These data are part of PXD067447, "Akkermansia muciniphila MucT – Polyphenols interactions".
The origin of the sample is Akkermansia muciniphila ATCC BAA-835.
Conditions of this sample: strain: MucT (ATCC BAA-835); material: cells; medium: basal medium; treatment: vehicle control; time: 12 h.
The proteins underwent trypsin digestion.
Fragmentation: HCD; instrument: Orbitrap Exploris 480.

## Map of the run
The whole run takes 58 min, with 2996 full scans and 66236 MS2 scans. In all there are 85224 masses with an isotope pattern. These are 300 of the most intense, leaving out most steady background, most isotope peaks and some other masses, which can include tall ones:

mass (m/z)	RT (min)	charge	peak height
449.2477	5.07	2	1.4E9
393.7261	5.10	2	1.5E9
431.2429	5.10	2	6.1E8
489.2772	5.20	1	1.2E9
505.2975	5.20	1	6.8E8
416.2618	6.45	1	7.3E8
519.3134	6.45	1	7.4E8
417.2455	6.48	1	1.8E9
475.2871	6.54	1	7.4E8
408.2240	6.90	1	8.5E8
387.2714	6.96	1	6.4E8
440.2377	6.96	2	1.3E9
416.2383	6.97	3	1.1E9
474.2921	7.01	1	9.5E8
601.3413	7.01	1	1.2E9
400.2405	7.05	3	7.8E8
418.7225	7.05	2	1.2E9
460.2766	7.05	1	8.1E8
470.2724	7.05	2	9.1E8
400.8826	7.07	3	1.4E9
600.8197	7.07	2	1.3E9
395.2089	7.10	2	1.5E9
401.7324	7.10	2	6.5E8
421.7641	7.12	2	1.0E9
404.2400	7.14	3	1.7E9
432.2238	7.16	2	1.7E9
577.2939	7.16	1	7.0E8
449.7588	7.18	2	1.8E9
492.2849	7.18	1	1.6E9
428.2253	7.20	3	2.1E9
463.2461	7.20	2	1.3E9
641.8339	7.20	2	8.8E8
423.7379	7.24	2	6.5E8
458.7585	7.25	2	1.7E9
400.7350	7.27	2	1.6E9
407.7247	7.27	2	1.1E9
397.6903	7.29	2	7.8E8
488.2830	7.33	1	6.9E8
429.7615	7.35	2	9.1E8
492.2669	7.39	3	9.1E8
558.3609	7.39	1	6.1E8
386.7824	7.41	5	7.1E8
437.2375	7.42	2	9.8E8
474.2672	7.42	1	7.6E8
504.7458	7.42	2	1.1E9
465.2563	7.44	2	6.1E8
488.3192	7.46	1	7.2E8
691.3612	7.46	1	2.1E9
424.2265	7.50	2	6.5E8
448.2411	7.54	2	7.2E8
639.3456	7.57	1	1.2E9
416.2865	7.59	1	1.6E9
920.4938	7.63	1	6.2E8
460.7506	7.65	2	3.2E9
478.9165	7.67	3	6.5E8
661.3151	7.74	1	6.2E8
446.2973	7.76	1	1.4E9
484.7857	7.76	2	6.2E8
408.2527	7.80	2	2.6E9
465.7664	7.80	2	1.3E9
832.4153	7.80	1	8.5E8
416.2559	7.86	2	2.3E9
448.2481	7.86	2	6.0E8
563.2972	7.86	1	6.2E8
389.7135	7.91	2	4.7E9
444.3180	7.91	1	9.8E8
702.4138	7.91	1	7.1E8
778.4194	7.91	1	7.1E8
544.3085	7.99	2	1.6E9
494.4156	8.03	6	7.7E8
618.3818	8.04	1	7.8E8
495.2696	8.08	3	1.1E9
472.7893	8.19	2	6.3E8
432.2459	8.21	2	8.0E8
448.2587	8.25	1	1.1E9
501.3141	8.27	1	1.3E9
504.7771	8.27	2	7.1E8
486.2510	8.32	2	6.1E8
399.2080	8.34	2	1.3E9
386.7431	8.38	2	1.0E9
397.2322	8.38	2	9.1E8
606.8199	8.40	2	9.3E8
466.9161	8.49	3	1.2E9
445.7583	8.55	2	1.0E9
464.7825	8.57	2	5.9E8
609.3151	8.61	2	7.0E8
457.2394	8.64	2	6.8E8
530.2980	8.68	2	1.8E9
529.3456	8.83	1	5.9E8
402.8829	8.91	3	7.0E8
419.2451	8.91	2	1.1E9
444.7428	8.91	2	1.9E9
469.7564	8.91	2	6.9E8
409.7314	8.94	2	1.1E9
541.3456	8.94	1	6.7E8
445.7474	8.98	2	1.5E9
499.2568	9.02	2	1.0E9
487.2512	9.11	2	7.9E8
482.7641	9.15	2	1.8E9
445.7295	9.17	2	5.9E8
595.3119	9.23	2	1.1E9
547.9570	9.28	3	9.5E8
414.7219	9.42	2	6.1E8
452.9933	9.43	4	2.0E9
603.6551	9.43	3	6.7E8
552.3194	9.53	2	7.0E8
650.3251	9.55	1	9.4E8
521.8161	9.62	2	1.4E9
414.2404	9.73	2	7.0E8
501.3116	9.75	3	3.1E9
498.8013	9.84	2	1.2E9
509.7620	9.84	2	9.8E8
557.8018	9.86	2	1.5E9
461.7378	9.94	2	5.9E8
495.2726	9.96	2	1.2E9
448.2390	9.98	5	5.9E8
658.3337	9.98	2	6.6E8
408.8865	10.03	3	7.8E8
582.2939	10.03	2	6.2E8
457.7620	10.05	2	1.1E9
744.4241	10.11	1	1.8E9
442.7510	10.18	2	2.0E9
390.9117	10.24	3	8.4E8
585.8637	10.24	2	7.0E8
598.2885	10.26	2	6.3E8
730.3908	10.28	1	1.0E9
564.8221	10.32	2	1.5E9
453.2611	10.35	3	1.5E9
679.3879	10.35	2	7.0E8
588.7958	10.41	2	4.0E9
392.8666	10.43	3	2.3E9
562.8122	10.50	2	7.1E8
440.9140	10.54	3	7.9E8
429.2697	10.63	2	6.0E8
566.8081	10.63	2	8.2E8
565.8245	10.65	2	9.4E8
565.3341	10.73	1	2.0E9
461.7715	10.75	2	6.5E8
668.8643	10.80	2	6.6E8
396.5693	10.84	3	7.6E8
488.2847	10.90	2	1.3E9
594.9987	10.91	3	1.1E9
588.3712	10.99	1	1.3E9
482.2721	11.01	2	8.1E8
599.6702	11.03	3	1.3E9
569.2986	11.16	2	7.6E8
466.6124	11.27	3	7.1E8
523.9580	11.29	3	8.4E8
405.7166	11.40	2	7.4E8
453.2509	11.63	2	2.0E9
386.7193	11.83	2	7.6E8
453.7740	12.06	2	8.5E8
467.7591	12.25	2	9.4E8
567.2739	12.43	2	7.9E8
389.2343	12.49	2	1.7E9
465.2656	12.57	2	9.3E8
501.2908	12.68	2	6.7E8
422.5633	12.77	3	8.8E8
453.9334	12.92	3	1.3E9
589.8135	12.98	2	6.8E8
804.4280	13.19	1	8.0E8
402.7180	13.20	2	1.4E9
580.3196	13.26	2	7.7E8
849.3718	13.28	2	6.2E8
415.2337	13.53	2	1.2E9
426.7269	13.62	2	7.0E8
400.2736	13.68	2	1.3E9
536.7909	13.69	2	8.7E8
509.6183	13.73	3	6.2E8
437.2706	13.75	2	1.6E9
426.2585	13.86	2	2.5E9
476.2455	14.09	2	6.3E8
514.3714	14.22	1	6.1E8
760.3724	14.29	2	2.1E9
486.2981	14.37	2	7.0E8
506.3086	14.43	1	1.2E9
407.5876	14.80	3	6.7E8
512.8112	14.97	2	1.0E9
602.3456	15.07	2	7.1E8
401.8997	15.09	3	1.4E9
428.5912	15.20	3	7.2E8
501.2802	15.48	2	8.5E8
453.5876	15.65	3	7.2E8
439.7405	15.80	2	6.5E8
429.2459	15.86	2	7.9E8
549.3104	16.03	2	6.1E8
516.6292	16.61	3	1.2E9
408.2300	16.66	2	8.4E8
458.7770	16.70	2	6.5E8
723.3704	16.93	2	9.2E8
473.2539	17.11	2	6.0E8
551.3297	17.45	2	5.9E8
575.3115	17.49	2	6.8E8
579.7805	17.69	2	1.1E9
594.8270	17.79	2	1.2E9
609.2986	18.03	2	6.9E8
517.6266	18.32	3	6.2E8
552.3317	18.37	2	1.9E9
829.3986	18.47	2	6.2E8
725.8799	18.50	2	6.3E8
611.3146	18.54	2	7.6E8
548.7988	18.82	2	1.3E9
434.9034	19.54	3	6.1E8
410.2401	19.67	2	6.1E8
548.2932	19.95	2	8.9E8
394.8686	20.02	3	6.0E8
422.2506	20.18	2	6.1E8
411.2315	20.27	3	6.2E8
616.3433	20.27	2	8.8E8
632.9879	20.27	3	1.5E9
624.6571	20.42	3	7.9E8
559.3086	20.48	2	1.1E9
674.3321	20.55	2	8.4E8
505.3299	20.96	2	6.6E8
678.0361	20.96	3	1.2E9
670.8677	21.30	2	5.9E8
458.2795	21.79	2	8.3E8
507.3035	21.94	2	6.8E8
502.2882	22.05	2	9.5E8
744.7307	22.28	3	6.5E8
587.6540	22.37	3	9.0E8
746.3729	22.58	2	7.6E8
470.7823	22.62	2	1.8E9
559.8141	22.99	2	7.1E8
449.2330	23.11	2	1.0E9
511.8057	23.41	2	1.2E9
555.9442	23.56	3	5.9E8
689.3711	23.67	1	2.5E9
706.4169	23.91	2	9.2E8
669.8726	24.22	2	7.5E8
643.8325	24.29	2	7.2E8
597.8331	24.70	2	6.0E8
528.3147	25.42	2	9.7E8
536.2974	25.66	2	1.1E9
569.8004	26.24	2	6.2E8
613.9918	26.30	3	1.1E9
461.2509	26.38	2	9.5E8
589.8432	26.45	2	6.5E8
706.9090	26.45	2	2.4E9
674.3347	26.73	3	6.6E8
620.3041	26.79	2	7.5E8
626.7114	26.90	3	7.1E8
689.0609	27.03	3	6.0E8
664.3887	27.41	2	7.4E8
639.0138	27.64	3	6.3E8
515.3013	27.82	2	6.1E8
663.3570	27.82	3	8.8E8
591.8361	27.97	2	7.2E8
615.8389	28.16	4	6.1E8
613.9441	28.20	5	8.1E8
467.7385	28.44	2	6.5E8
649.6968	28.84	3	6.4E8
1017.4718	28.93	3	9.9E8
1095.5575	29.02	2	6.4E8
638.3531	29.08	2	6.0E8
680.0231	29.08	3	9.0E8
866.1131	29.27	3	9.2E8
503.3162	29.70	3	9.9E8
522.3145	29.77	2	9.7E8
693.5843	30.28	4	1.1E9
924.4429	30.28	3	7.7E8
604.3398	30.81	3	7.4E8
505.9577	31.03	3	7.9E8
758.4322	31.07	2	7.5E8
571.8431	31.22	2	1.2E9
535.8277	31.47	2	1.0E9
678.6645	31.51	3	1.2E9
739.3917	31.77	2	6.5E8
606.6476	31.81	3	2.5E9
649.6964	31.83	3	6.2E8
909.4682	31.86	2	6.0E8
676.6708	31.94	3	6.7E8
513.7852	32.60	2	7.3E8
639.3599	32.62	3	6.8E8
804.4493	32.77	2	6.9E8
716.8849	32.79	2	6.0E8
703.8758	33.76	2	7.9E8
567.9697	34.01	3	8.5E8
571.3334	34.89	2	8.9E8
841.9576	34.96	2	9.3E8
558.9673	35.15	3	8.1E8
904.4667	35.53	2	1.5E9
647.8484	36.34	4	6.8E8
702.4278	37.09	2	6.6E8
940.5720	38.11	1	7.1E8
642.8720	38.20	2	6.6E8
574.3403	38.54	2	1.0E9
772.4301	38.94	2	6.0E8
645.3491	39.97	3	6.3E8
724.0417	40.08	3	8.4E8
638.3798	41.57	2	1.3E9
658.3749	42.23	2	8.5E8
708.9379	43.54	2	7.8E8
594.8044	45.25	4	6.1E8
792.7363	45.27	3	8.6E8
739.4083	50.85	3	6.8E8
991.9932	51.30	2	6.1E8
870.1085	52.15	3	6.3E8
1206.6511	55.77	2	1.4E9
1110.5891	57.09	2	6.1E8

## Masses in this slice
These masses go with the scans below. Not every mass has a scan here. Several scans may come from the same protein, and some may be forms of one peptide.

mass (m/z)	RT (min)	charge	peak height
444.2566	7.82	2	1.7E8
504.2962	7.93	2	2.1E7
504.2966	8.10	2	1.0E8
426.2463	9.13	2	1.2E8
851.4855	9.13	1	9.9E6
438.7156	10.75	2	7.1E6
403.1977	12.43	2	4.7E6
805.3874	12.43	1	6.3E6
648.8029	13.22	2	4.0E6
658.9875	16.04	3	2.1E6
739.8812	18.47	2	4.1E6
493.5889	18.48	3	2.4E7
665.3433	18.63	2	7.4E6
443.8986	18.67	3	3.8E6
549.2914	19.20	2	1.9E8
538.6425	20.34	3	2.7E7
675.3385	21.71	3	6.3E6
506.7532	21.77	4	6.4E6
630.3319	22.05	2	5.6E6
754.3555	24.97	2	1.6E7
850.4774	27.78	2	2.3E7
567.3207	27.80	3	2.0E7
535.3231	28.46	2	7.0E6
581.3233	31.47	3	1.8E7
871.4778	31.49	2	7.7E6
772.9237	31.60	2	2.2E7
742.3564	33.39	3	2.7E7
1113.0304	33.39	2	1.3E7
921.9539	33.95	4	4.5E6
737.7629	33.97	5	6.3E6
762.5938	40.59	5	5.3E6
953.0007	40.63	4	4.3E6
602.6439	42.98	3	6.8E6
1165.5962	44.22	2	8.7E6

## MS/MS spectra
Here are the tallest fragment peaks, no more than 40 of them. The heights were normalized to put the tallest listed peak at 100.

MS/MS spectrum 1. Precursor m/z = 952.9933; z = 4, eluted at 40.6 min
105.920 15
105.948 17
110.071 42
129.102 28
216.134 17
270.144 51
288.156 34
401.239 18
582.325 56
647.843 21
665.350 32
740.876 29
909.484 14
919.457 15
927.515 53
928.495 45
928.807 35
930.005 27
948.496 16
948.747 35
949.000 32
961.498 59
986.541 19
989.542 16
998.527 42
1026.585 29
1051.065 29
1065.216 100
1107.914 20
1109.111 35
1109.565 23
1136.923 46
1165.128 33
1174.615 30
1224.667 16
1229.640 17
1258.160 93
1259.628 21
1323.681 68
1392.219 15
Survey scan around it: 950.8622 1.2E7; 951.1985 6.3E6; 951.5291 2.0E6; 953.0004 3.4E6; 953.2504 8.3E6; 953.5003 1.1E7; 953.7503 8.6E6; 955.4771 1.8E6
Peptide call: SSILSKPVDVHMGELDELSSSRPLEIPEQFSIIR
Conf.: 90%
From: LamG domain-containing protein (Amuc_1989, B2UNT4)
Fragment annotation: 110.071 (Imm-H), 216.134 (int(SK)), 270.144 (b3-H2O), 288.156 (b3), 401.239 (b4), 582.325 (b11²⁺), 647.843 (b12²⁺), 740.876 (b14²⁺), 909.484 (y32⁴⁺), 919.457 (b17²⁺), 927.515 (b9), 930.005 (y16²⁺), 948.496 (precursor-H2O⁴⁺), 948.747 (precursor-NH3⁴⁺), 949.000 (precursor-NH3⁴⁺ M+1), 961.498 (y25³⁺), 986.541 (y17²⁺), 989.542 (y8), 1026.585 (b10), 1051.065 (y18²⁺), 1065.216 (y28³⁺), 1107.914 (b30³⁺), 1136.923 (b31³⁺), 1165.128 (y20²⁺), 1174.615 (b32³⁺), 1229.640 (y21²⁺), 1258.160 (y22²⁺), 1323.681 (y23²⁺), 1392.219 (y24²⁺)

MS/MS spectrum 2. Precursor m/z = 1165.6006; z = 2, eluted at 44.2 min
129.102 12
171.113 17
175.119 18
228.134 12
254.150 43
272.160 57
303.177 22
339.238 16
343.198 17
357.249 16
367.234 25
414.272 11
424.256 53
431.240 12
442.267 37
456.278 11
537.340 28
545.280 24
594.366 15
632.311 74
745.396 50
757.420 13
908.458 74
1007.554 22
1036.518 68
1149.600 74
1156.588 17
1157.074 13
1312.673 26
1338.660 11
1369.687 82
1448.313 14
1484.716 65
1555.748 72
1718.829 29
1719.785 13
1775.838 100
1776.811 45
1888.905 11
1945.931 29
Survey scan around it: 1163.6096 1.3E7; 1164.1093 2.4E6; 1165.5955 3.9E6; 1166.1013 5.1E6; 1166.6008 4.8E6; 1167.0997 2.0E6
Peptide call: VATIGIGYADGYLQYLSNQGAR
Conf.: 90%
From: Alanine racemase (Amuc_1850, B2UN53)
Fragment annotation: 171.113 (b2), 175.119 (y1), 228.134 (int(GIG)), 254.150 (b3-H2O), 272.160 (b3), 303.177 (y3), 343.198 (int(ATIG)), 367.234 (b4-H2O), 414.272 (a5), 424.256 (b5-H2O), 431.240 (y4), 442.267 (b5), 537.340 (b6-H2O), 545.280 (y5), 594.366 (b7-H2O), 632.311 (y6), 745.396 (y7), 757.420 (b8-H2O), 908.458 (y8), 1036.518 (y9), 1149.600 (y10), 1156.588 (precursor-H2O²⁺), 1157.074 (precursor-NH3²⁺), 1312.673 (y11), 1369.687 (y12), 1484.716 (y13), 1555.748 (y14), 1718.829 (y15), 1775.838 (y16), 1888.905 (y17), 1945.931 (y18)

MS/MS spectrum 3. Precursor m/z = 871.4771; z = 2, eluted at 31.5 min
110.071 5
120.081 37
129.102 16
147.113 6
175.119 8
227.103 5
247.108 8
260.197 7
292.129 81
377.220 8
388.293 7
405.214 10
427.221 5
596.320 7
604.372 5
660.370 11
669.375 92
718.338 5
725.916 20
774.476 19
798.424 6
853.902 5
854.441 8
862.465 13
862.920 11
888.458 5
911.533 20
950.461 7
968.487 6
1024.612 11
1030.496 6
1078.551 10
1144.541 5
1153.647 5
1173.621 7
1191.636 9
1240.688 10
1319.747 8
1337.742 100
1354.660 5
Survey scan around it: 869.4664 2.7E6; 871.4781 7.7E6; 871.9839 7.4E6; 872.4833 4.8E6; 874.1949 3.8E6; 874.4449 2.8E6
Peptide call: SGFLPSELHGLTDKLK
Conf.: 99%
From: Alanine racemase (Amuc_1850, B2UN53)
Fragment annotation: 110.071 (Imm-H), 120.081 (Imm-F), 129.102 (y1-H2O), 147.113 (y1), 260.197 (y2), 292.129 (b3), 377.220 (a4), 388.293 (y3), 405.214 (b4), 427.221 (int(LPSE)), 604.372 (y5), 660.370 (y12-H2O²⁺), 669.375 (y12²⁺), 718.338 (b7), 725.916 (y13²⁺), 774.476 (y7), 798.424 (b15²⁺), 862.465 (precursor-H2O²⁺), 911.533 (y8), 950.461 (b9-H2O), 968.487 (b9), 1024.612 (y9), 1153.647 (y10), 1240.688 (y11), 1319.747 (y12-H2O), 1337.742 (y12), 1354.660 (b13)

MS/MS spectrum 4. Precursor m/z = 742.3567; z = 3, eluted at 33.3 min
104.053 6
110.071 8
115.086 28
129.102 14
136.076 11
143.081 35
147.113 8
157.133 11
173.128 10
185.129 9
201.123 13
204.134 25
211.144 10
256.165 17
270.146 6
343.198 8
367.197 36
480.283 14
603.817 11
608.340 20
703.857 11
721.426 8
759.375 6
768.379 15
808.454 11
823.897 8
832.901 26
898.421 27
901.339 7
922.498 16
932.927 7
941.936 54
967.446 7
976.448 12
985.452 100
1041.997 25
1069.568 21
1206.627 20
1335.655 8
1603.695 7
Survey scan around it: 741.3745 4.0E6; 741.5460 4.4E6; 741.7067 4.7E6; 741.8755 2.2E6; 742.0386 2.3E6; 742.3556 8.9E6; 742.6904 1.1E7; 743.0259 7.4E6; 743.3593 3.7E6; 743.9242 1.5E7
Peptide call: AALSSMEEAEHFNSLGALYGK
Conf.: 99%
From: Alanine racemase (Amuc_1850, B2UN53)
Fragment annotation: 104.053 (Imm-M), 110.071 (Imm-H), 115.086 (a2), 129.102 (y1-H2O), 136.076 (Imm-Y), 143.081 (b2), 147.113 (y1), 157.133 (int(AL-CO)), 173.128 (int(LS-CO)), 185.129 (int(AL)), 201.123 (int(LS)), 204.134 (y2), 256.165 (b3), 343.198 (b4), 367.197 (y3), 480.283 (y4), 603.817 (y11²⁺), 608.340 (y6), 703.857 (y13²⁺), 721.426 (y7), 759.375 (y14-H2O²⁺), 768.379 (y14²⁺), 808.454 (y8), 823.897 (y15-H2O²⁺), 832.901 (y15²⁺), 898.421 (y16²⁺), 922.498 (y9), 932.927 (y17-H2O²⁺), 941.936 (y17²⁺), 976.448 (y18-H2O²⁺), 985.452 (y18²⁺), 1041.997 (y19²⁺), 1069.568 (y10), 1206.627 (y11)

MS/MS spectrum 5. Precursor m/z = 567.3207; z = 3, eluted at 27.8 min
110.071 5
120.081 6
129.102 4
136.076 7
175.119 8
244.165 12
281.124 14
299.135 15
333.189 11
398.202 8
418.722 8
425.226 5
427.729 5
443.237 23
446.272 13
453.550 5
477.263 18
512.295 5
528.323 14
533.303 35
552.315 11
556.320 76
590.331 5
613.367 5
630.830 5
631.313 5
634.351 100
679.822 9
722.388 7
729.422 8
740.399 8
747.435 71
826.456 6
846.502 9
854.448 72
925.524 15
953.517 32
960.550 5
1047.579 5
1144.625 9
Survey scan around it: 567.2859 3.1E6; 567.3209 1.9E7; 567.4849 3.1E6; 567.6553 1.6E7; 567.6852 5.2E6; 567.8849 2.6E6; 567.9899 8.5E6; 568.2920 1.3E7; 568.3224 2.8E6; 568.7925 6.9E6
Peptide call: RANTIPSNVLTSISAR
Conf.: 99%
From: Alanine racemase (Amuc_1850, B2UN53)
Fragment annotation: 175.119 (y1), 281.124 (int(PSN-H2O)), 299.135 (int(PSN)), 333.189 (y3), 398.202 (int(PSNV)), 418.722 (b8-H2O²⁺), 425.226 (b4-H2O), 427.729 (b8²⁺), 443.237 (b4), 446.272 (y4), 477.263 (b9²⁺), 528.323 (a5), 533.303 (y5), 556.320 (b5), 634.351 (y6), 722.388 (b7-H2O), 729.422 (y7-H2O), 740.399 (b7), 747.435 (y7), 826.456 (a8), 846.502 (y8), 854.448 (b8), 925.524 (a9), 953.517 (b9), 960.550 (y9), 1047.579 (y10), 1144.625 (y11)

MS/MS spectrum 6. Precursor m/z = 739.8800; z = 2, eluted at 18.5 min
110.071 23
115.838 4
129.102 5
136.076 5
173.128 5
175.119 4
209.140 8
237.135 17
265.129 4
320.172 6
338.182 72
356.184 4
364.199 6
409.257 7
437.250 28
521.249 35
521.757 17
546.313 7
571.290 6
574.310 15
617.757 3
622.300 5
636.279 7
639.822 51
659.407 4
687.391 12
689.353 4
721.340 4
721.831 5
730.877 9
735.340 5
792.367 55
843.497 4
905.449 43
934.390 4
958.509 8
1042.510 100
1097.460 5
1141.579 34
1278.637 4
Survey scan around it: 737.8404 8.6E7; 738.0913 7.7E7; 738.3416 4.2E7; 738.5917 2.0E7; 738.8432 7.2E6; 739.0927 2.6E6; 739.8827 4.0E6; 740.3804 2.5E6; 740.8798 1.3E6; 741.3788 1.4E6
Peptide call: TVHVHLGVDTGMGR
Conf.: 99%
From: Alanine racemase (Amuc_1850, B2UN53)
Fragment annotation: 110.071 (Imm-H), 173.128 (a2), 175.119 (y1), 209.140 (int(VH-CO)), 237.135 (int(VH)), 320.172 (b3-H2O), 338.182 (b3), 409.257 (a4), 437.250 (b4), 521.249 (y5), 521.757 (y10²⁺), 546.313 (a5), 571.290 (y11²⁺), 574.310 (b5), 636.279 (y6), 639.822 (y12²⁺), 687.391 (b6), 689.353 (y13²⁺), 730.877 (precursor-H2O²⁺), 735.340 (y7), 792.367 (y8), 905.449 (y9), 958.509 (b9), 1042.510 (y10), 1141.579 (y11), 1278.637 (y12)

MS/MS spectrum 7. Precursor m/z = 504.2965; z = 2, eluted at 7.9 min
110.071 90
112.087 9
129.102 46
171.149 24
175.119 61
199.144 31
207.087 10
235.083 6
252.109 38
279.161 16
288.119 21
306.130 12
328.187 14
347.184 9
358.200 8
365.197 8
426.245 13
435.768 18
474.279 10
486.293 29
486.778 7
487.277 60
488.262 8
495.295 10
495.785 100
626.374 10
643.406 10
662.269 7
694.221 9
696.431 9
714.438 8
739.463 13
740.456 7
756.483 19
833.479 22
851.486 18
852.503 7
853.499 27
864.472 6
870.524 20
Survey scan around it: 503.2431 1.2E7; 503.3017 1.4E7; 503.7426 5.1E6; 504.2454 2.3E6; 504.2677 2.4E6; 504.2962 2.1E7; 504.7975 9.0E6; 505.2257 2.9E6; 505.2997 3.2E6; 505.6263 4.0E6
Peptide call: HNLNVVRR
Conf.: 99%
From: Alanine racemase (Amuc_1850, B2UN53)
Fragment annotation: 110.071 (Imm-H), 112.087 (Imm-R-NH3), 171.149 (int(VV-CO)), 175.119 (y1), 199.144 (int(VV)), 235.083 (b2-NH3), 252.109 (b2), 347.184 (b3-H2O), 365.197 (b3), 435.768 (y7²⁺), 495.295 (precursor-H2O²⁺), 495.785 (precursor-NH3²⁺), 626.374 (y5-NH3), 643.406 (y5), 739.463 (y6-NH3), 756.483 (y6), 833.479 (b7), 853.499 (y7-NH3), 870.524 (y7)

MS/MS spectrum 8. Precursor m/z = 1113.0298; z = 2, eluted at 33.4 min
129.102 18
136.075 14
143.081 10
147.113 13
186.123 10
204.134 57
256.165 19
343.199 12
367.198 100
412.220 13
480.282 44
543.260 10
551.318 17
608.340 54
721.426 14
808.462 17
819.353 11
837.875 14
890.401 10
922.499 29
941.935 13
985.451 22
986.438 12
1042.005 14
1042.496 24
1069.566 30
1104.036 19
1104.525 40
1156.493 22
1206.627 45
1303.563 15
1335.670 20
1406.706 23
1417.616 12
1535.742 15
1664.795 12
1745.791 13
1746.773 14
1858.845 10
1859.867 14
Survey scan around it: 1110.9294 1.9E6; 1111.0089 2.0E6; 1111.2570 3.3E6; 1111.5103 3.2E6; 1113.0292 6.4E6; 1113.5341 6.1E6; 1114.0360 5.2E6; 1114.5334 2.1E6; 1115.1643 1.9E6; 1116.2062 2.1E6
Same neutral mass as scan 4, at another charge and at about the same time. Recurring here: that scan's y6, y7, y8, y9, y10, y11, y17²⁺ and y18²⁺.
Peptide call: AALSSMEEAEHFNSLGALYGK
Conf.: 99%
From: Alanine racemase (Amuc_1850, B2UN53)
Fragment annotation: 129.102 (y1-H2O), 136.075 (Imm-Y), 143.081 (b2), 147.113 (y1), 186.123 (y2-H2O), 204.134 (y2), 256.165 (b3), 343.199 (b4), 367.198 (y3), 412.220 (b5-H2O), 480.282 (y4), 543.260 (b6-H2O), 551.318 (y5), 608.340 (y6), 721.426 (y7), 808.462 (y8), 819.353 (b8), 837.875 (b16²⁺), 922.499 (y9), 941.935 (y17²⁺), 985.451 (y18²⁺), 1069.566 (y10), 1104.525 (precursor-NH3²⁺), 1156.493 (b11), 1206.627 (y11), 1303.563 (b12), 1335.670 (y12), 1406.706 (y13), 1417.616 (b13), 1535.742 (y14), 1664.795 (y15), 1745.791 (b17)

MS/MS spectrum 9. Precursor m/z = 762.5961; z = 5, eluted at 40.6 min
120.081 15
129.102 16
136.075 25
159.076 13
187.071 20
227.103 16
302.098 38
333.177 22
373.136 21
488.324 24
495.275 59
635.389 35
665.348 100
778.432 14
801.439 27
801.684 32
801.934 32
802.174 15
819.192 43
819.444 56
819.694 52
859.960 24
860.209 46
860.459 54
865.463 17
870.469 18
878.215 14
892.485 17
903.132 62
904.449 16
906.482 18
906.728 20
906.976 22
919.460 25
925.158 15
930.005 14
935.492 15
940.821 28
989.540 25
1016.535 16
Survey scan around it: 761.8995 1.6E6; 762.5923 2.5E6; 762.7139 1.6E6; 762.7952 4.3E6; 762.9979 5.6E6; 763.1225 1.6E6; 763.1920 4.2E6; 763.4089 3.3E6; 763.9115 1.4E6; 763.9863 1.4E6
Same neutral mass as scan 1, at another charge and at about the same time. Recurring here: that scan's b17²⁺, y8 and y16²⁺.
Peptide call: SSILSKPVDVHMGELDELSSSRPLEIPEQFSIIR
Conf.: 60%
Lower-ranked matches: something else 40%
From: LamG domain-containing protein (Amuc_1989, B2UNT4), if the peptide is right
Fragment annotation: 120.081 (Imm-F), 488.324 (y4), 495.275 (y8²⁺), 635.389 (y5), 892.485 (y7), 903.132 (b25³⁺), 919.460 (b17²⁺), 930.005 (y16²⁺), 940.821 (b26³⁺), 989.540 (y8)

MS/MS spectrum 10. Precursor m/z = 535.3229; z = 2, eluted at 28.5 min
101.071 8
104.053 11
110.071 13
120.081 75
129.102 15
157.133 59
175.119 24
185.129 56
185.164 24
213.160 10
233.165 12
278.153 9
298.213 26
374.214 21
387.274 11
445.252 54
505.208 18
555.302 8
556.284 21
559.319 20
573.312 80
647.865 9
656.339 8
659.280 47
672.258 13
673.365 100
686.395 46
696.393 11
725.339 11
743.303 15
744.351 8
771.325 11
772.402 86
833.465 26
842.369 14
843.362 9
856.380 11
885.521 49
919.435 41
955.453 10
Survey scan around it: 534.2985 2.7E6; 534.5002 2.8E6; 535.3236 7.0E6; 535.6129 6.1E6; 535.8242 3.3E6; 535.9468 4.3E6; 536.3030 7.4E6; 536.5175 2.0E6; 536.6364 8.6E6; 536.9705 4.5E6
Peptide call: ALLVNGDVLR
Conf.: 99%
From: LamG domain-containing protein (Amuc_1989, B2UNT4)
Fragment annotation: 157.133 (a2), 175.119 (y1), 185.129 (b2), 298.213 (b3), 387.274 (y3), 559.319 (y5), 656.339 (y6-NH3), 673.365 (y6), 885.521 (y8)
Probably mixed in: KASCDPGLFLQAAQR (3+, m/z 535.61): 374.214 (y3), 445.252 (y4), 505.208 (b5), 573.312 (y5), 659.280 (b7), 686.395 (y6), 833.465 (y7), 919.435 (b9)

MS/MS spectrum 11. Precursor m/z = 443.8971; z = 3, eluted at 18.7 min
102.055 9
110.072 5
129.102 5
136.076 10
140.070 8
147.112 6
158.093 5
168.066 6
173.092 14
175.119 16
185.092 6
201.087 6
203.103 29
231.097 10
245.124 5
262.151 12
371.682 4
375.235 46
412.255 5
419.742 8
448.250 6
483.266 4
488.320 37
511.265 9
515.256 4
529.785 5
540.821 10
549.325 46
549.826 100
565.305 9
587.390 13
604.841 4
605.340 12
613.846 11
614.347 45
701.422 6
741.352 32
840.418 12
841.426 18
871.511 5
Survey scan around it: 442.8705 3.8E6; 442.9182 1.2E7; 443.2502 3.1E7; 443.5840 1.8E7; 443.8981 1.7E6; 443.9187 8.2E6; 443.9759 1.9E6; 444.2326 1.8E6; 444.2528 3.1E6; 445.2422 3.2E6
Peptide call: AEAYGHGLEGVVK
Conf.: 90%
From: Alanine racemase (Amuc_1850, B2UN53)
Fragment annotation: 102.055 (Imm-E), 110.072 (Imm-H), 129.102 (y1-H2O), 136.076 (Imm-Y), 147.112 (y1), 173.092 (a2), 201.087 (b2), 419.742 (y8²⁺), 448.250 (y9²⁺), 529.785 (y10²⁺), 565.305 (y11²⁺), 701.422 (y7)
Probably mixed in: TEARGPEVILSR (3+, m/z 443.25): 175.119 (y1), 231.097 (b2), 262.151 (y2), 375.235 (y3), 488.320 (y4), 515.256 (b5), 587.390 (y5), 741.352 (b7), 840.418 (b8)

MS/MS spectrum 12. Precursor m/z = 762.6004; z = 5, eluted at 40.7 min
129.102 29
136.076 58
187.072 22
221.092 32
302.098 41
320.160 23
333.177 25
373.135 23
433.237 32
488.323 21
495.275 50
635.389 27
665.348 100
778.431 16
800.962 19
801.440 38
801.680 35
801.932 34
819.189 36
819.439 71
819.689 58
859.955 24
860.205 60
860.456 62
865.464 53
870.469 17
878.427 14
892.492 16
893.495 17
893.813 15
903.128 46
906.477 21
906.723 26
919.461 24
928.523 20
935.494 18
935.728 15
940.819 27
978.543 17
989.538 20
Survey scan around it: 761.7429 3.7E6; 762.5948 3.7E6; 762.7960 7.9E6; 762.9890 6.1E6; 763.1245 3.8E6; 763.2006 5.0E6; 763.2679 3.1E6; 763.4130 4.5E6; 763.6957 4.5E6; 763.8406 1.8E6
Peptide call: SSILSKPVDVHMGELDELSSSRPLEIPEQFSIIR
Conf.: 50%
Lower-ranked matches: SSILSKPVDVHM(ox)GELDELASSRPLEIPEQFSIIR 10%; something else 40%
From: LamG domain-containing protein (Amuc_1989, B2UNT4), if the peptide is right
Fragment annotation for the first candidate: 488.323 (y4), 495.275 (y8²⁺), 635.389 (y5), 892.492 (y7), 893.495 (y7 M+1), 903.128 (b25³⁺), 919.461 (b17²⁺), 940.819 (b26³⁺), 989.538 (y8)

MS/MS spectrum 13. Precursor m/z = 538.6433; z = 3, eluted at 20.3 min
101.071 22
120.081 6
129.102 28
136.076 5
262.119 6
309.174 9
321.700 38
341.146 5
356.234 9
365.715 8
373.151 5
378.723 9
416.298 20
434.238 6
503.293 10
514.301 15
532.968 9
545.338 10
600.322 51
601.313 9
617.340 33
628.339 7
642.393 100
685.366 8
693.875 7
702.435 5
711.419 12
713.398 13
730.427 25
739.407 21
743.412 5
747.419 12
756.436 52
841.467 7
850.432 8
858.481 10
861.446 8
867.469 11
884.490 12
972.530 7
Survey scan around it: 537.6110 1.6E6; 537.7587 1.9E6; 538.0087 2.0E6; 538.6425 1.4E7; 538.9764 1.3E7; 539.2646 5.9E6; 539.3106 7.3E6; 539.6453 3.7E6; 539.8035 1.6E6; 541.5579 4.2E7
Peptide call: KVQFNLQNPELRK
Conf.: 99%
From: LamG domain-containing protein (Amuc_1989, B2UNT4)
Fragment annotation: 101.071 (Imm-Q), 120.081 (Imm-F), 129.102 (y1-H2O), 262.119 (int(FN)), 309.174 (b5²⁺), 321.700 (y5²⁺), 341.146 (int(NPE)), 356.234 (b3), 365.715 (b6²⁺), 378.723 (y6²⁺), 416.298 (y3), 434.238 (y7-NH3²⁺), 503.293 (b4), 532.968 (precursor-NH3³⁺), 545.338 (y4), 600.322 (b5-NH3), 617.340 (b5), 642.393 (y5), 685.366 (y11-NH3²⁺), 693.875 (y11²⁺), 713.398 (b6-NH3), 730.427 (b6), 739.407 (y6-NH3), 743.412 (y12²⁺), 756.436 (y6), 841.467 (b7-NH3), 858.481 (b7), 867.469 (y7-NH3), 884.490 (y7), 972.530 (b8)

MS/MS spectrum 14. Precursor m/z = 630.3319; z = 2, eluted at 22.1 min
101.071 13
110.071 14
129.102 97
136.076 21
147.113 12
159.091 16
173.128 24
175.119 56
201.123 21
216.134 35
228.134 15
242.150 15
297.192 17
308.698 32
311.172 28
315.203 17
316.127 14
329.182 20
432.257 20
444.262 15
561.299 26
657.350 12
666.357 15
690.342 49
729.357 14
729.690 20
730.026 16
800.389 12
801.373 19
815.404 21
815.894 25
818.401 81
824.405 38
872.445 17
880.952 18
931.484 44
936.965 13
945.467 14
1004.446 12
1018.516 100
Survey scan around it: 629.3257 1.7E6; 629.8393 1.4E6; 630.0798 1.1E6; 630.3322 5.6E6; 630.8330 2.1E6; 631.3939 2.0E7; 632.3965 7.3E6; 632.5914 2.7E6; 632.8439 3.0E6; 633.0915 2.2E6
Peptide call: GAISLQEEGSIR
Conf.: 99%
From: LamG domain-containing protein (Amuc_1989, B2UNT4)
Fragment annotation: 101.071 (a2), 173.128 (int(IS-CO)), 175.119 (y1), 201.123 (int(IS)), 242.150 (b3), 311.172 (b4-H2O), 329.182 (b4), 432.257 (y4), 561.299 (y5), 690.342 (y6), 800.389 (y7-H2O), 801.373 (y7-NH3), 818.401 (y7), 931.484 (y8), 1018.516 (y9)

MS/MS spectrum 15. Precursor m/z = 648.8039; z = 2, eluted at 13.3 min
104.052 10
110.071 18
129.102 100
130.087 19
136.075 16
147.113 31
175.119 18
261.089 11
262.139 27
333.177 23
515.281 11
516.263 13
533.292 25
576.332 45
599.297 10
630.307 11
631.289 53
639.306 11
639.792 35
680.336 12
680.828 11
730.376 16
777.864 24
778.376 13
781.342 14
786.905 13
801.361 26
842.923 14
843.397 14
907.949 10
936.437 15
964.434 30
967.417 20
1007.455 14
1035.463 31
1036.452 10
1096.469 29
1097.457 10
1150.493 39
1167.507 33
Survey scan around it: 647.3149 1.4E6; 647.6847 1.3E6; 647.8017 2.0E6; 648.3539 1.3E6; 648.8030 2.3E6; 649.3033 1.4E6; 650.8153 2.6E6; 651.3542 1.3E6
Peptide call: NTERNWYADK
Conf.: 90%
From: LamG domain-containing protein (Amuc_1989, B2UNT4)
Fragment annotation: 129.102 (y1-H2O), 130.087 (y1-NH3), 136.075 (Imm-Y), 147.113 (y1), 262.139 (y2), 333.177 (y3), 639.792 (precursor-H2O²⁺), 801.361 (b6), 936.437 (a7), 964.434 (b7), 1035.463 (b8), 1150.493 (b9)

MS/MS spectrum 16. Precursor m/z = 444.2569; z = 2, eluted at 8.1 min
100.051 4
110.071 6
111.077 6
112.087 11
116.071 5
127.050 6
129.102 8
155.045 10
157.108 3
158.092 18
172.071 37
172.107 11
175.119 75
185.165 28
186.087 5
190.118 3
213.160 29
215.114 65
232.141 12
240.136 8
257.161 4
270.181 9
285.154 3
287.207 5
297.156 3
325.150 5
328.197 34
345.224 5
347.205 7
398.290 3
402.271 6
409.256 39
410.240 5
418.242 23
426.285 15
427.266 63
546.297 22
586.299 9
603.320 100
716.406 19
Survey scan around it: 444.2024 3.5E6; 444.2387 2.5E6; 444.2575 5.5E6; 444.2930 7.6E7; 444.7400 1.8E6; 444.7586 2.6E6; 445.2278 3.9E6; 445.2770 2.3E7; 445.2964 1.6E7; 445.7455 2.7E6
Peptide call: no reliable match
Seems to contain ions of: GNIGQATAR (2+, m/z 444.24): 172.071 (b2), 175.119 (y1), 285.154 (b3), 347.205 (y3), 418.242 (y4), 546.297 (y5), 603.320 (y6), 716.406 (y7)

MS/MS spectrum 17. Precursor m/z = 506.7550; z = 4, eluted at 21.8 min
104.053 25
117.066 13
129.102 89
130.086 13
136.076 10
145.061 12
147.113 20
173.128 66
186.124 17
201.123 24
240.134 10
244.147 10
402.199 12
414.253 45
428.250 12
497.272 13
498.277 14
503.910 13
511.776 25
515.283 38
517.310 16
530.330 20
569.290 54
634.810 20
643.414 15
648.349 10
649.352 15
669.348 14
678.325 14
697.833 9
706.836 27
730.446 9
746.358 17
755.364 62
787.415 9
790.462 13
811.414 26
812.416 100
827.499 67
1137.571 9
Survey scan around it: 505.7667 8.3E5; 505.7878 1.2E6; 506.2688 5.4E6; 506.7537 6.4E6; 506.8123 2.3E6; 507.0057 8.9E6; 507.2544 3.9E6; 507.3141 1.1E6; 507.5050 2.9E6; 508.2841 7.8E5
Peptide call: SGEKLPGSMDTMNRPYLK
Conf.: 99%
From: LamG domain-containing protein (Amuc_1989, B2UNT4)
Fragment annotation: 104.053 (Imm-M), 117.066 (a2), 129.102 (y1-H2O), 130.086 (y1-NH3), 136.076 (Imm-Y), 145.061 (b2), 147.113 (y1), 402.199 (b4), 428.250 (int(GEKL)), 497.272 (b5-H2O), 503.910 (y13³⁺), 511.776 (y8²⁺), 515.283 (b5), 569.290 (y9²⁺), 634.810 (y10²⁺), 678.325 (y11²⁺), 697.833 (y12-H2O²⁺), 706.836 (y12²⁺), 746.358 (y13-H2O²⁺), 755.364 (y13²⁺), 790.462 (y6), 1137.571 (y9)

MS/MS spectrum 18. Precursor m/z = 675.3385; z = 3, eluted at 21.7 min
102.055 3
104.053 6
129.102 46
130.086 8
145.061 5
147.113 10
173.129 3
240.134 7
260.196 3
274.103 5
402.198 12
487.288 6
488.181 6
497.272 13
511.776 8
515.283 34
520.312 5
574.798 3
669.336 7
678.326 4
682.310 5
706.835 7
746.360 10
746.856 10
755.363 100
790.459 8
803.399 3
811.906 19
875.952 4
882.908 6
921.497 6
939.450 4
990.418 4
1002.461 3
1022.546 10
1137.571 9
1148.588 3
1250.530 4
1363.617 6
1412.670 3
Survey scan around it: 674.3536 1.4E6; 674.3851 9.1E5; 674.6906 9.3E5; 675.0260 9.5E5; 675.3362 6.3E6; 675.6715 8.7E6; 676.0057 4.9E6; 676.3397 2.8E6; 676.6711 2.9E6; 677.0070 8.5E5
Same neutral mass as scan 17, in a different charge state and at about the same time. The peaks in common include that scan's b5, y1, y6, y8²⁺, y9, y11²⁺, y12²⁺ and y13²⁺.
Peptide call: SGEKLPGSMDTMNRPYLK
Conf.: 99%
From: LamG domain-containing protein (Amuc_1989, B2UNT4)
Fragment annotation: 102.055 (Imm-E), 104.053 (Imm-M), 129.102 (y1-H2O), 130.086 (y1-NH3), 145.061 (b2), 147.113 (y1), 260.196 (y2), 274.103 (b3), 402.198 (b4), 487.288 (a5), 488.181 (int(PGSMD)), 497.272 (b5-H2O), 511.776 (y8²⁺), 515.283 (b5), 520.312 (y4), 669.336 (precursor-H2O³⁺), 678.326 (y11²⁺), 706.835 (y12²⁺), 746.360 (y13-H2O²⁺), 746.856 (y13-NH3²⁺), 755.363 (y13²⁺), 790.459 (y6), 803.399 (y14-NH3²⁺), 811.906 (y14²⁺), 875.952 (y15²⁺), 882.908 (b16²⁺), 921.497 (y7), 939.450 (b17²⁺), 1002.461 (b10), 1022.546 (y8), 1137.571 (y9), 1412.670 (y12)

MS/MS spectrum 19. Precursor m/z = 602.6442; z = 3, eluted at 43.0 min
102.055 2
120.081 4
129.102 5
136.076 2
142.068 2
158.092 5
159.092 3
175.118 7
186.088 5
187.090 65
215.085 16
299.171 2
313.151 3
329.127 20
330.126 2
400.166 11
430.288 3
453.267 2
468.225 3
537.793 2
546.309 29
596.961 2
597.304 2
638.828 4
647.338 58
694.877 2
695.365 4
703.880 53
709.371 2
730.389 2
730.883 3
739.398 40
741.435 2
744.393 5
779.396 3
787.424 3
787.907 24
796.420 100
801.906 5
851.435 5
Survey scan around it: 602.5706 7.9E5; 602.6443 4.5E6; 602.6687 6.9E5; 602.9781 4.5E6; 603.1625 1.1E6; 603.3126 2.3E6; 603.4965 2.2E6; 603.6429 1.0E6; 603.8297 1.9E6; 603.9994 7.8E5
Peptide call: unidentified

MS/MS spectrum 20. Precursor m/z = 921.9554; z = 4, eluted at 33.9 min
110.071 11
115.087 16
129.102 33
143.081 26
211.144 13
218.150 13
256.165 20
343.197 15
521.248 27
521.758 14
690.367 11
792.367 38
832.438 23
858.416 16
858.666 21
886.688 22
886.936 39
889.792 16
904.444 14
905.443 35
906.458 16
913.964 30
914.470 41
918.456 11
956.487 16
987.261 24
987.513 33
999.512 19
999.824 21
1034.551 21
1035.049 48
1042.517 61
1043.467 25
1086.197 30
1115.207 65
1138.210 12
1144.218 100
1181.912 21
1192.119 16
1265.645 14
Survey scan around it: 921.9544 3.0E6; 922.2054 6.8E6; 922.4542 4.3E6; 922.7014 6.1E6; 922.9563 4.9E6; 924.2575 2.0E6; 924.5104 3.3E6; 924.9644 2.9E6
Against scan 4, the neutral mass is about 1459.74 Da heavier. The peaks in common include scan 4's b2, b3 and b4.
Peptide call: AALSSMEEAEHFNSLGALYGKTVHVHLGVDTGMGR
Conf.: 90%
From: Alanine racemase (Amuc_1850, B2UN53)
Fragment annotation: 110.071 (Imm-H), 115.087 (a2), 143.081 (b2), 256.165 (b3), 343.197 (b4), 521.248 (y5), 521.758 (y10²⁺), 792.367 (y8), 832.438 (y16²⁺), 905.443 (y9), 913.964 (y17²⁺), 914.470 (y17²⁺ M+1), 1034.551 (y20²⁺), 1035.049 (y20²⁺ M+1), 1042.517 (y10)

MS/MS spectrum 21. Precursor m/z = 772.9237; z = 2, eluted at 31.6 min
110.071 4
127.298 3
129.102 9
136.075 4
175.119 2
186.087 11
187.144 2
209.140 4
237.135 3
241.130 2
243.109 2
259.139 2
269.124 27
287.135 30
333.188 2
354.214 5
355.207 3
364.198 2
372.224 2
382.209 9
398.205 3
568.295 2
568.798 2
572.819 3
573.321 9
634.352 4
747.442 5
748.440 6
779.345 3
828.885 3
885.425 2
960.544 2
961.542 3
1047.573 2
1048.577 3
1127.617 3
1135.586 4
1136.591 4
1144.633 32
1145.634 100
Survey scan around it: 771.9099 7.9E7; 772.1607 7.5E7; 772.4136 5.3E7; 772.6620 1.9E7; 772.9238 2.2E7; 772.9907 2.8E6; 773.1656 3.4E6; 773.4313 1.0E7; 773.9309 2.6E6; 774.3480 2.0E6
Peptide call: ANTIPSNVLTSISAR picked at isotope +1
Conf.: 45%
Lower-ranked matches: ANTIPSN(deam)VLTSISAR 40%; something else 15%
From: Alanine racemase (Amuc_1850, B2UN53)
Fragment annotation for the first candidate: 175.119 (y1), 186.087 (b2), 259.139 (a3), 269.124 (b3-H2O), 287.135 (b3), 333.188 (y3), 382.209 (b4-H2O), 398.205 (int(PSNV)), 572.819 (y11²⁺), 573.321 (y11²⁺ M+1), 634.352 (y6), 747.442 (y7), 748.440 (y7 M+1), 960.544 (y9), 961.542 (y9 M+1), 1047.573 (y10), 1048.577 (y10 M+1), 1144.633 (y11), 1145.634 (y11 M+1)

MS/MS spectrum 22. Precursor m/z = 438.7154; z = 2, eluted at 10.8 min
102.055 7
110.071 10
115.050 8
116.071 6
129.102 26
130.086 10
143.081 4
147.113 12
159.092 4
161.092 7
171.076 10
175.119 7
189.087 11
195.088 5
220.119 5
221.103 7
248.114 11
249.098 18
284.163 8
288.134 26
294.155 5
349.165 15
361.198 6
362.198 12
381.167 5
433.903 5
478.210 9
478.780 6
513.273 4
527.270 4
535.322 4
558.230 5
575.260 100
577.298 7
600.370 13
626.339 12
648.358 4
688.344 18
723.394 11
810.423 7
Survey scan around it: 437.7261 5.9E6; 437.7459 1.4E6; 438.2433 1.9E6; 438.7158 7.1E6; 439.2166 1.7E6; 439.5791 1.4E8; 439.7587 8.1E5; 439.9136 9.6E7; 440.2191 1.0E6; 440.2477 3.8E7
Peptide call: STLPEC(pam)R
Conf.: 90%
From: LamG domain-containing protein (Amuc_1989, B2UNT4)
Fragment annotation: 102.055 (Imm-E), 161.092 (a2), 171.076 (b2-H2O), 175.119 (y1), 189.087 (b2), 284.163 (b3-H2O), 288.134 (y4²⁺), 349.165 (y2), 478.210 (y3), 558.230 (y4-NH3), 575.260 (y4), 688.344 (y5)

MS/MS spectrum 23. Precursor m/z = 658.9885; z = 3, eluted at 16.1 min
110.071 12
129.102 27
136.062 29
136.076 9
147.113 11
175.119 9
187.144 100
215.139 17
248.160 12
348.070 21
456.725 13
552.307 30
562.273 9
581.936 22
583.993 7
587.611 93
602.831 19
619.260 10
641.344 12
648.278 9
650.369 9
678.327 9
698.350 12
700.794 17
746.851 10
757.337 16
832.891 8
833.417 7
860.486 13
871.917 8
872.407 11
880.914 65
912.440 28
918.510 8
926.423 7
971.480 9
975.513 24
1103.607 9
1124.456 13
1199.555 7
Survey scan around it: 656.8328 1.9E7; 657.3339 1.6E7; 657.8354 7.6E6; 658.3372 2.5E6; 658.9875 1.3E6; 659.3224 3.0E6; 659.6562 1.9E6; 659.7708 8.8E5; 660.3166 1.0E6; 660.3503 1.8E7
Peptide call: TLPGNHGVSYNHC(pam)YITK
Conf.: 40%
Lower-ranked matches: something else 60%
From: Alanine racemase (Amuc_1850, B2UN53), if the peptide is right
Fragment annotation: 110.071 (Imm-H), 129.102 (y1-H2O), 136.076 (Imm-Y), 147.113 (y1), 187.144 (a2), 215.139 (b2), 248.160 (y2), 562.273 (b11-NH3²⁺), 587.611 (y15³⁺), 678.327 (y11²⁺), 698.350 (y5), 746.851 (y12²⁺), 871.917 (y15-H2O²⁺), 872.407 (y15-NH3²⁺), 880.914 (y15²⁺), 1199.555 (y9)

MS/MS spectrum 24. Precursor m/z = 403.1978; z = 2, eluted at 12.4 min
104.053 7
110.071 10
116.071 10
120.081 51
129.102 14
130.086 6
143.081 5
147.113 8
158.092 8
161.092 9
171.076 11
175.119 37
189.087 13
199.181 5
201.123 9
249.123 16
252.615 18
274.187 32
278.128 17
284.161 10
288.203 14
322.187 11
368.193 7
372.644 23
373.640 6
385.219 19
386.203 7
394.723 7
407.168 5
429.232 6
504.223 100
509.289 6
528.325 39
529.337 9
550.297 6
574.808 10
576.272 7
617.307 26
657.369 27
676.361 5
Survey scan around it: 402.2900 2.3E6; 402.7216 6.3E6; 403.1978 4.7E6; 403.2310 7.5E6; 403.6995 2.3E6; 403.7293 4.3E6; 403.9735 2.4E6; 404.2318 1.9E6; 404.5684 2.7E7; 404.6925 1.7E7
Compared with scan 22, this peptide measures about 71.04 Da lighter. Recurring here: scan 22's b2 and y1. Moved by the same mass, divided by the ion's charge: scan 22's y2 to 278.128, y3 to 407.168, y4 to 504.223, y4²⁺ to 252.615, y5 to 617.307.
Peptide call: STLPECR
Conf.: 99%
From: LamG domain-containing protein (Amuc_1989, B2UNT4)
Fragment annotation: 158.092 (y1-NH3), 161.092 (a2), 171.076 (b2-H2O), 175.119 (y1), 189.087 (b2), 252.615 (y4²⁺), 278.128 (y2), 284.161 (b3-H2O), 407.168 (y3), 504.223 (y4), 617.307 (y5)

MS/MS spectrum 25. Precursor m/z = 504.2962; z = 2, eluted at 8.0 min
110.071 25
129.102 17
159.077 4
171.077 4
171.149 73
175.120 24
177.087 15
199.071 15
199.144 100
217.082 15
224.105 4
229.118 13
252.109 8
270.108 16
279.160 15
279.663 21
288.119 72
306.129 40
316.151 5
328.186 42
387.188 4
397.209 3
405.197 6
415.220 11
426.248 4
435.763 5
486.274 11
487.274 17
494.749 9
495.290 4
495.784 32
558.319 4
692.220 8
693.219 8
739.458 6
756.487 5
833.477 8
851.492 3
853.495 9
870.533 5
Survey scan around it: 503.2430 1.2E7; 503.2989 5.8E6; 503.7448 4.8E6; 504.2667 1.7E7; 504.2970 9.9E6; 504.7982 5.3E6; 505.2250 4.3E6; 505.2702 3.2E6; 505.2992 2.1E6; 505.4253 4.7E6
The same precursor as scan 7 and at about the same time. Shared peaks include that scan's b2, b7, y1, y6, y7 and y7²⁺.
Peptide call: HNLNVVRR
Conf.: 90%
From: Alanine racemase (Amuc_1850, B2UN53)
Fragment annotation: 110.071 (Imm-H), 175.120 (y1), 252.109 (b2), 435.763 (y7²⁺), 495.290 (precursor-H2O²⁺), 495.784 (precursor-NH3²⁺), 739.458 (y6-NH3), 756.487 (y6), 833.477 (b7), 853.495 (y7-NH3), 870.533 (y7)

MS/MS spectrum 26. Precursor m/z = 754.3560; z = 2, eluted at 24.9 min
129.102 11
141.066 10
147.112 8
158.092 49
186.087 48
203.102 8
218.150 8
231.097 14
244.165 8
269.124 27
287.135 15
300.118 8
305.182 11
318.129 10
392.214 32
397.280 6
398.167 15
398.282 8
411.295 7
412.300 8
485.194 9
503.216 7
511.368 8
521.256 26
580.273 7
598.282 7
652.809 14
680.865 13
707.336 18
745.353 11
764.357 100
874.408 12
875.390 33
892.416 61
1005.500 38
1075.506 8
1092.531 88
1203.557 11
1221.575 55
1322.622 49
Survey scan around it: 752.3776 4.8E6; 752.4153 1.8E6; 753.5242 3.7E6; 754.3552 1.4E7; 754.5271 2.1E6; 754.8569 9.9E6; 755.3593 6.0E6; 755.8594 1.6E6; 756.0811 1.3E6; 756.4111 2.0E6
Peptide call: NATESLQGWESSAK
Conf.: 99%
From: LamG domain-containing protein (Amuc_1989, B2UNT4)
Fragment annotation: 129.102 (y1-H2O), 147.112 (y1), 158.092 (a2), 186.087 (b2), 203.102 (int(TE-CO)), 218.150 (y2), 231.097 (int(TE)), 269.124 (b3-H2O), 287.135 (b3), 300.118 (int(TES-H2O)), 305.182 (y3), 318.129 (int(TES)), 392.214 (y4), 398.167 (b4-H2O), 485.194 (b5-H2O), 521.256 (y5), 598.282 (b6-H2O), 652.809 (y12-H2O²⁺), 707.336 (y6), 745.353 (precursor-H2O²⁺), 764.357 (y7), 874.408 (y8-H2O), 875.390 (y8-NH3), 892.416 (y8), 1005.500 (y9), 1075.506 (y10-NH3), 1092.531 (y10), 1203.557 (y11-H2O), 1221.575 (y11), 1322.622 (y12)

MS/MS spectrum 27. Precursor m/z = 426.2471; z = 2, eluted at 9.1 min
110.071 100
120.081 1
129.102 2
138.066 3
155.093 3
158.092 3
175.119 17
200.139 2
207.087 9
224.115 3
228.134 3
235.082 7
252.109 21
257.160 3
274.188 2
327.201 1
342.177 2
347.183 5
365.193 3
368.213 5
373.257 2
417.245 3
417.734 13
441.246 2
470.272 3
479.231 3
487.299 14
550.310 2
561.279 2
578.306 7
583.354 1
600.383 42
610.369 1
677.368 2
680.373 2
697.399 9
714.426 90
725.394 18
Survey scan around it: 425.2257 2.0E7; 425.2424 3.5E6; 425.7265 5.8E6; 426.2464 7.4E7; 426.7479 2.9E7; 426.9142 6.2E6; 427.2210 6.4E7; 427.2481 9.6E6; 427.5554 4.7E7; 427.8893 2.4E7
Against scan 25, the neutral mass is about 156.10 Da lighter. The peaks in common include that scan's b2 and y1. Shifted by that mass: that scan's b7 to 677.368 (b6 here), y6 to 600.383 (y5 here), y7 to 714.426 (y6 here).
Peptide call: HNLNVVR
Conf.: 99%
From: Alanine racemase (Amuc_1850, B2UN53)
Fragment annotation: 110.071 (Imm-H), 158.092 (y1-NH3), 175.119 (y1), 200.139 (int(NL-CO)), 224.115 (a2), 228.134 (int(NL)), 235.082 (b2-NH3), 252.109 (b2), 257.160 (y2-NH3), 274.188 (y2), 327.201 (int(LNV)), 342.177 (int(NLN)), 347.183 (b3-H2O), 365.193 (b3), 373.257 (y3), 417.245 (precursor-H2O²⁺), 417.734 (precursor-NH3²⁺), 441.246 (int(NLNV)), 470.272 (y4-NH3), 479.231 (b4), 487.299 (y4), 550.310 (a5), 561.279 (b5-NH3), 578.306 (b5), 583.354 (y5-NH3), 600.383 (y5), 677.368 (b6), 697.399 (y6-NH3), 714.426 (y6)

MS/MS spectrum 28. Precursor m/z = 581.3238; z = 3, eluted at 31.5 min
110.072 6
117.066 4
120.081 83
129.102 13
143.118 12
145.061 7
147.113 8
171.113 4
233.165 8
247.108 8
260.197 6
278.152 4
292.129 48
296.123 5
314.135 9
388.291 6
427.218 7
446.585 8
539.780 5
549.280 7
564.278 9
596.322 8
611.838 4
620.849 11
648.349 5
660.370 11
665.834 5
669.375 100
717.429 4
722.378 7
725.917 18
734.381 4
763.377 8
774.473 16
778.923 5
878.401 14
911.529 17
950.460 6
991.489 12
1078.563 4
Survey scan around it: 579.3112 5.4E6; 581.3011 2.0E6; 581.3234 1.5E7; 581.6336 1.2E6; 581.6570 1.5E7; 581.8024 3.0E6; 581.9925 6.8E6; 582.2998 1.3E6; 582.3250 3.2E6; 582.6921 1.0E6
Same neutral mass as scan 3, at another charge and at about the same time. Recurring here: scan 3's b3, y1, y2, y3, y7, y8, y12²⁺ and y13²⁺.
Peptide call: SGFLPSELHGLTDKLK
Conf.: 99%
From: Alanine racemase (Amuc_1850, B2UN53)
Fragment annotation: 110.072 (Imm-H), 117.066 (a2), 120.081 (Imm-F), 129.102 (y1-H2O), 143.118 (int(GL-CO)), 145.061 (b2), 147.113 (y1), 171.113 (int(GL)), 260.197 (y2), 292.129 (b3), 296.123 (int(PSE-H2O)), 314.135 (int(PSE)), 388.291 (y3), 427.218 (int(LPSE)), 564.278 (int(PSELH)), 611.838 (y11-H2O²⁺), 620.849 (y11²⁺), 660.370 (y12-H2O²⁺), 669.375 (y12²⁺), 725.917 (y13²⁺), 774.473 (y7), 911.529 (y8)

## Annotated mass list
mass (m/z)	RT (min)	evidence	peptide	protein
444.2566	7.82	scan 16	no label	-
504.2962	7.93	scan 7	HNLNVVRR	Alanine racemase (B2UN53)
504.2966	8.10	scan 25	HNLNVVRR	Alanine racemase (B2UN53)
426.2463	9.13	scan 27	HNLNVVR	Alanine racemase (B2UN53)
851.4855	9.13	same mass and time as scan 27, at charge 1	HNLNVVR	Alanine racemase (B2UN53)
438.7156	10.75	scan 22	STLPEC(pam)R	LamG domain-containing protein (B2UNT4)
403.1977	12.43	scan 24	STLPECR	LamG domain-containing protein (B2UNT4)
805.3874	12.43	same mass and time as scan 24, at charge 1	STLPECR	LamG domain-containing protein (B2UNT4)
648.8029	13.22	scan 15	NTERNWYADK	LamG domain-containing protein (B2UNT4)
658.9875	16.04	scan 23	TLPGNHGVSYNHC(pam)YITK (only a guess)	Alanine racemase (B2UN53), if the peptide is right
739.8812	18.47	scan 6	TVHVHLGVDTGMGR	Alanine racemase (B2UN53)
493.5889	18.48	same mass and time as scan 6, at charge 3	TVHVHLGVDTGMGR	Alanine racemase (B2UN53)
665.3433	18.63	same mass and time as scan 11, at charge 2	AEAYGHGLEGVVK	Alanine racemase (B2UN53)
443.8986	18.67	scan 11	AEAYGHGLEGVVK	Alanine racemase (B2UN53)
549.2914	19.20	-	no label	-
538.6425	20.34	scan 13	KVQFNLQNPELRK	LamG domain-containing protein (B2UNT4)
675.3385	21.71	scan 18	SGEKLPGSMDTMNRPYLK	LamG domain-containing protein (B2UNT4)
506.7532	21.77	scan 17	SGEKLPGSMDTMNRPYLK	LamG domain-containing protein (B2UNT4)
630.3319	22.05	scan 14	GAISLQEEGSIR	LamG domain-containing protein (B2UNT4)
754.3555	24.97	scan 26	NATESLQGWESSAK	LamG domain-containing protein (B2UNT4)
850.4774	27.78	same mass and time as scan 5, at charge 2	RANTIPSNVLTSISAR	Alanine racemase (B2UN53)
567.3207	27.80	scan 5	RANTIPSNVLTSISAR	Alanine racemase (B2UN53)
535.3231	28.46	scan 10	ALLVNGDVLR	LamG domain-containing protein (B2UNT4)
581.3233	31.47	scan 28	SGFLPSELHGLTDKLK	Alanine racemase (B2UN53)
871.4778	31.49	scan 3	SGFLPSELHGLTDKLK	Alanine racemase (B2UN53)
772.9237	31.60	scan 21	ANTIPSNVLTSISAR picked at isotope +1 (uncertain)	Alanine racemase (B2UN53)
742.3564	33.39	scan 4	AALSSMEEAEHFNSLGALYGK	Alanine racemase (B2UN53)
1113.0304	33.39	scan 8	AALSSMEEAEHFNSLGALYGK	Alanine racemase (B2UN53)
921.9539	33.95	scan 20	AALSSMEEAEHFNSLGALYGKTVHVHLGVDTGMGR	Alanine racemase (B2UN53)
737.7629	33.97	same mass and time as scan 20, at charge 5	AALSSMEEAEHFNSLGALYGKTVHVHLGVDTGMGR	Alanine racemase (B2UN53)
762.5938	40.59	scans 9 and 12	SSILSKPVDVHMGELDELSSSRPLEIPEQFSIIR (uncertain)	LamG domain-containing protein (B2UNT4), if the peptide is right
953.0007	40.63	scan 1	SSILSKPVDVHMGELDELSSSRPLEIPEQFSIIR	LamG domain-containing protein (B2UNT4)
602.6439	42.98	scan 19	no label	-
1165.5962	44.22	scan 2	VATIGIGYADGYLQYLSNQGAR	Alanine racemase (B2UN53)

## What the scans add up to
- Scans 1, 10, 13, 14, 15, 17, 18, 22, 24 and 26: 8 peptides of LamG domain-containing protein (Amuc_1989, B2UNT4). These scans cover residues 33-50, 53-86, 136-156, 236-245, 357-378 and 454-466 of its 475 residues. Scans 9 and 12 may belong here too.
- Scans 2, 3, 4, 5, 6, 7, 8, 11, 20, 21, 25, 27 and 28: 10 peptides of Alanine racemase (Amuc_1850, B2UN53). These scans cover residues 20-27, 40-52, 103-153, 275-296 and 346-361 of its 367 residues. Scan 23 may belong here too.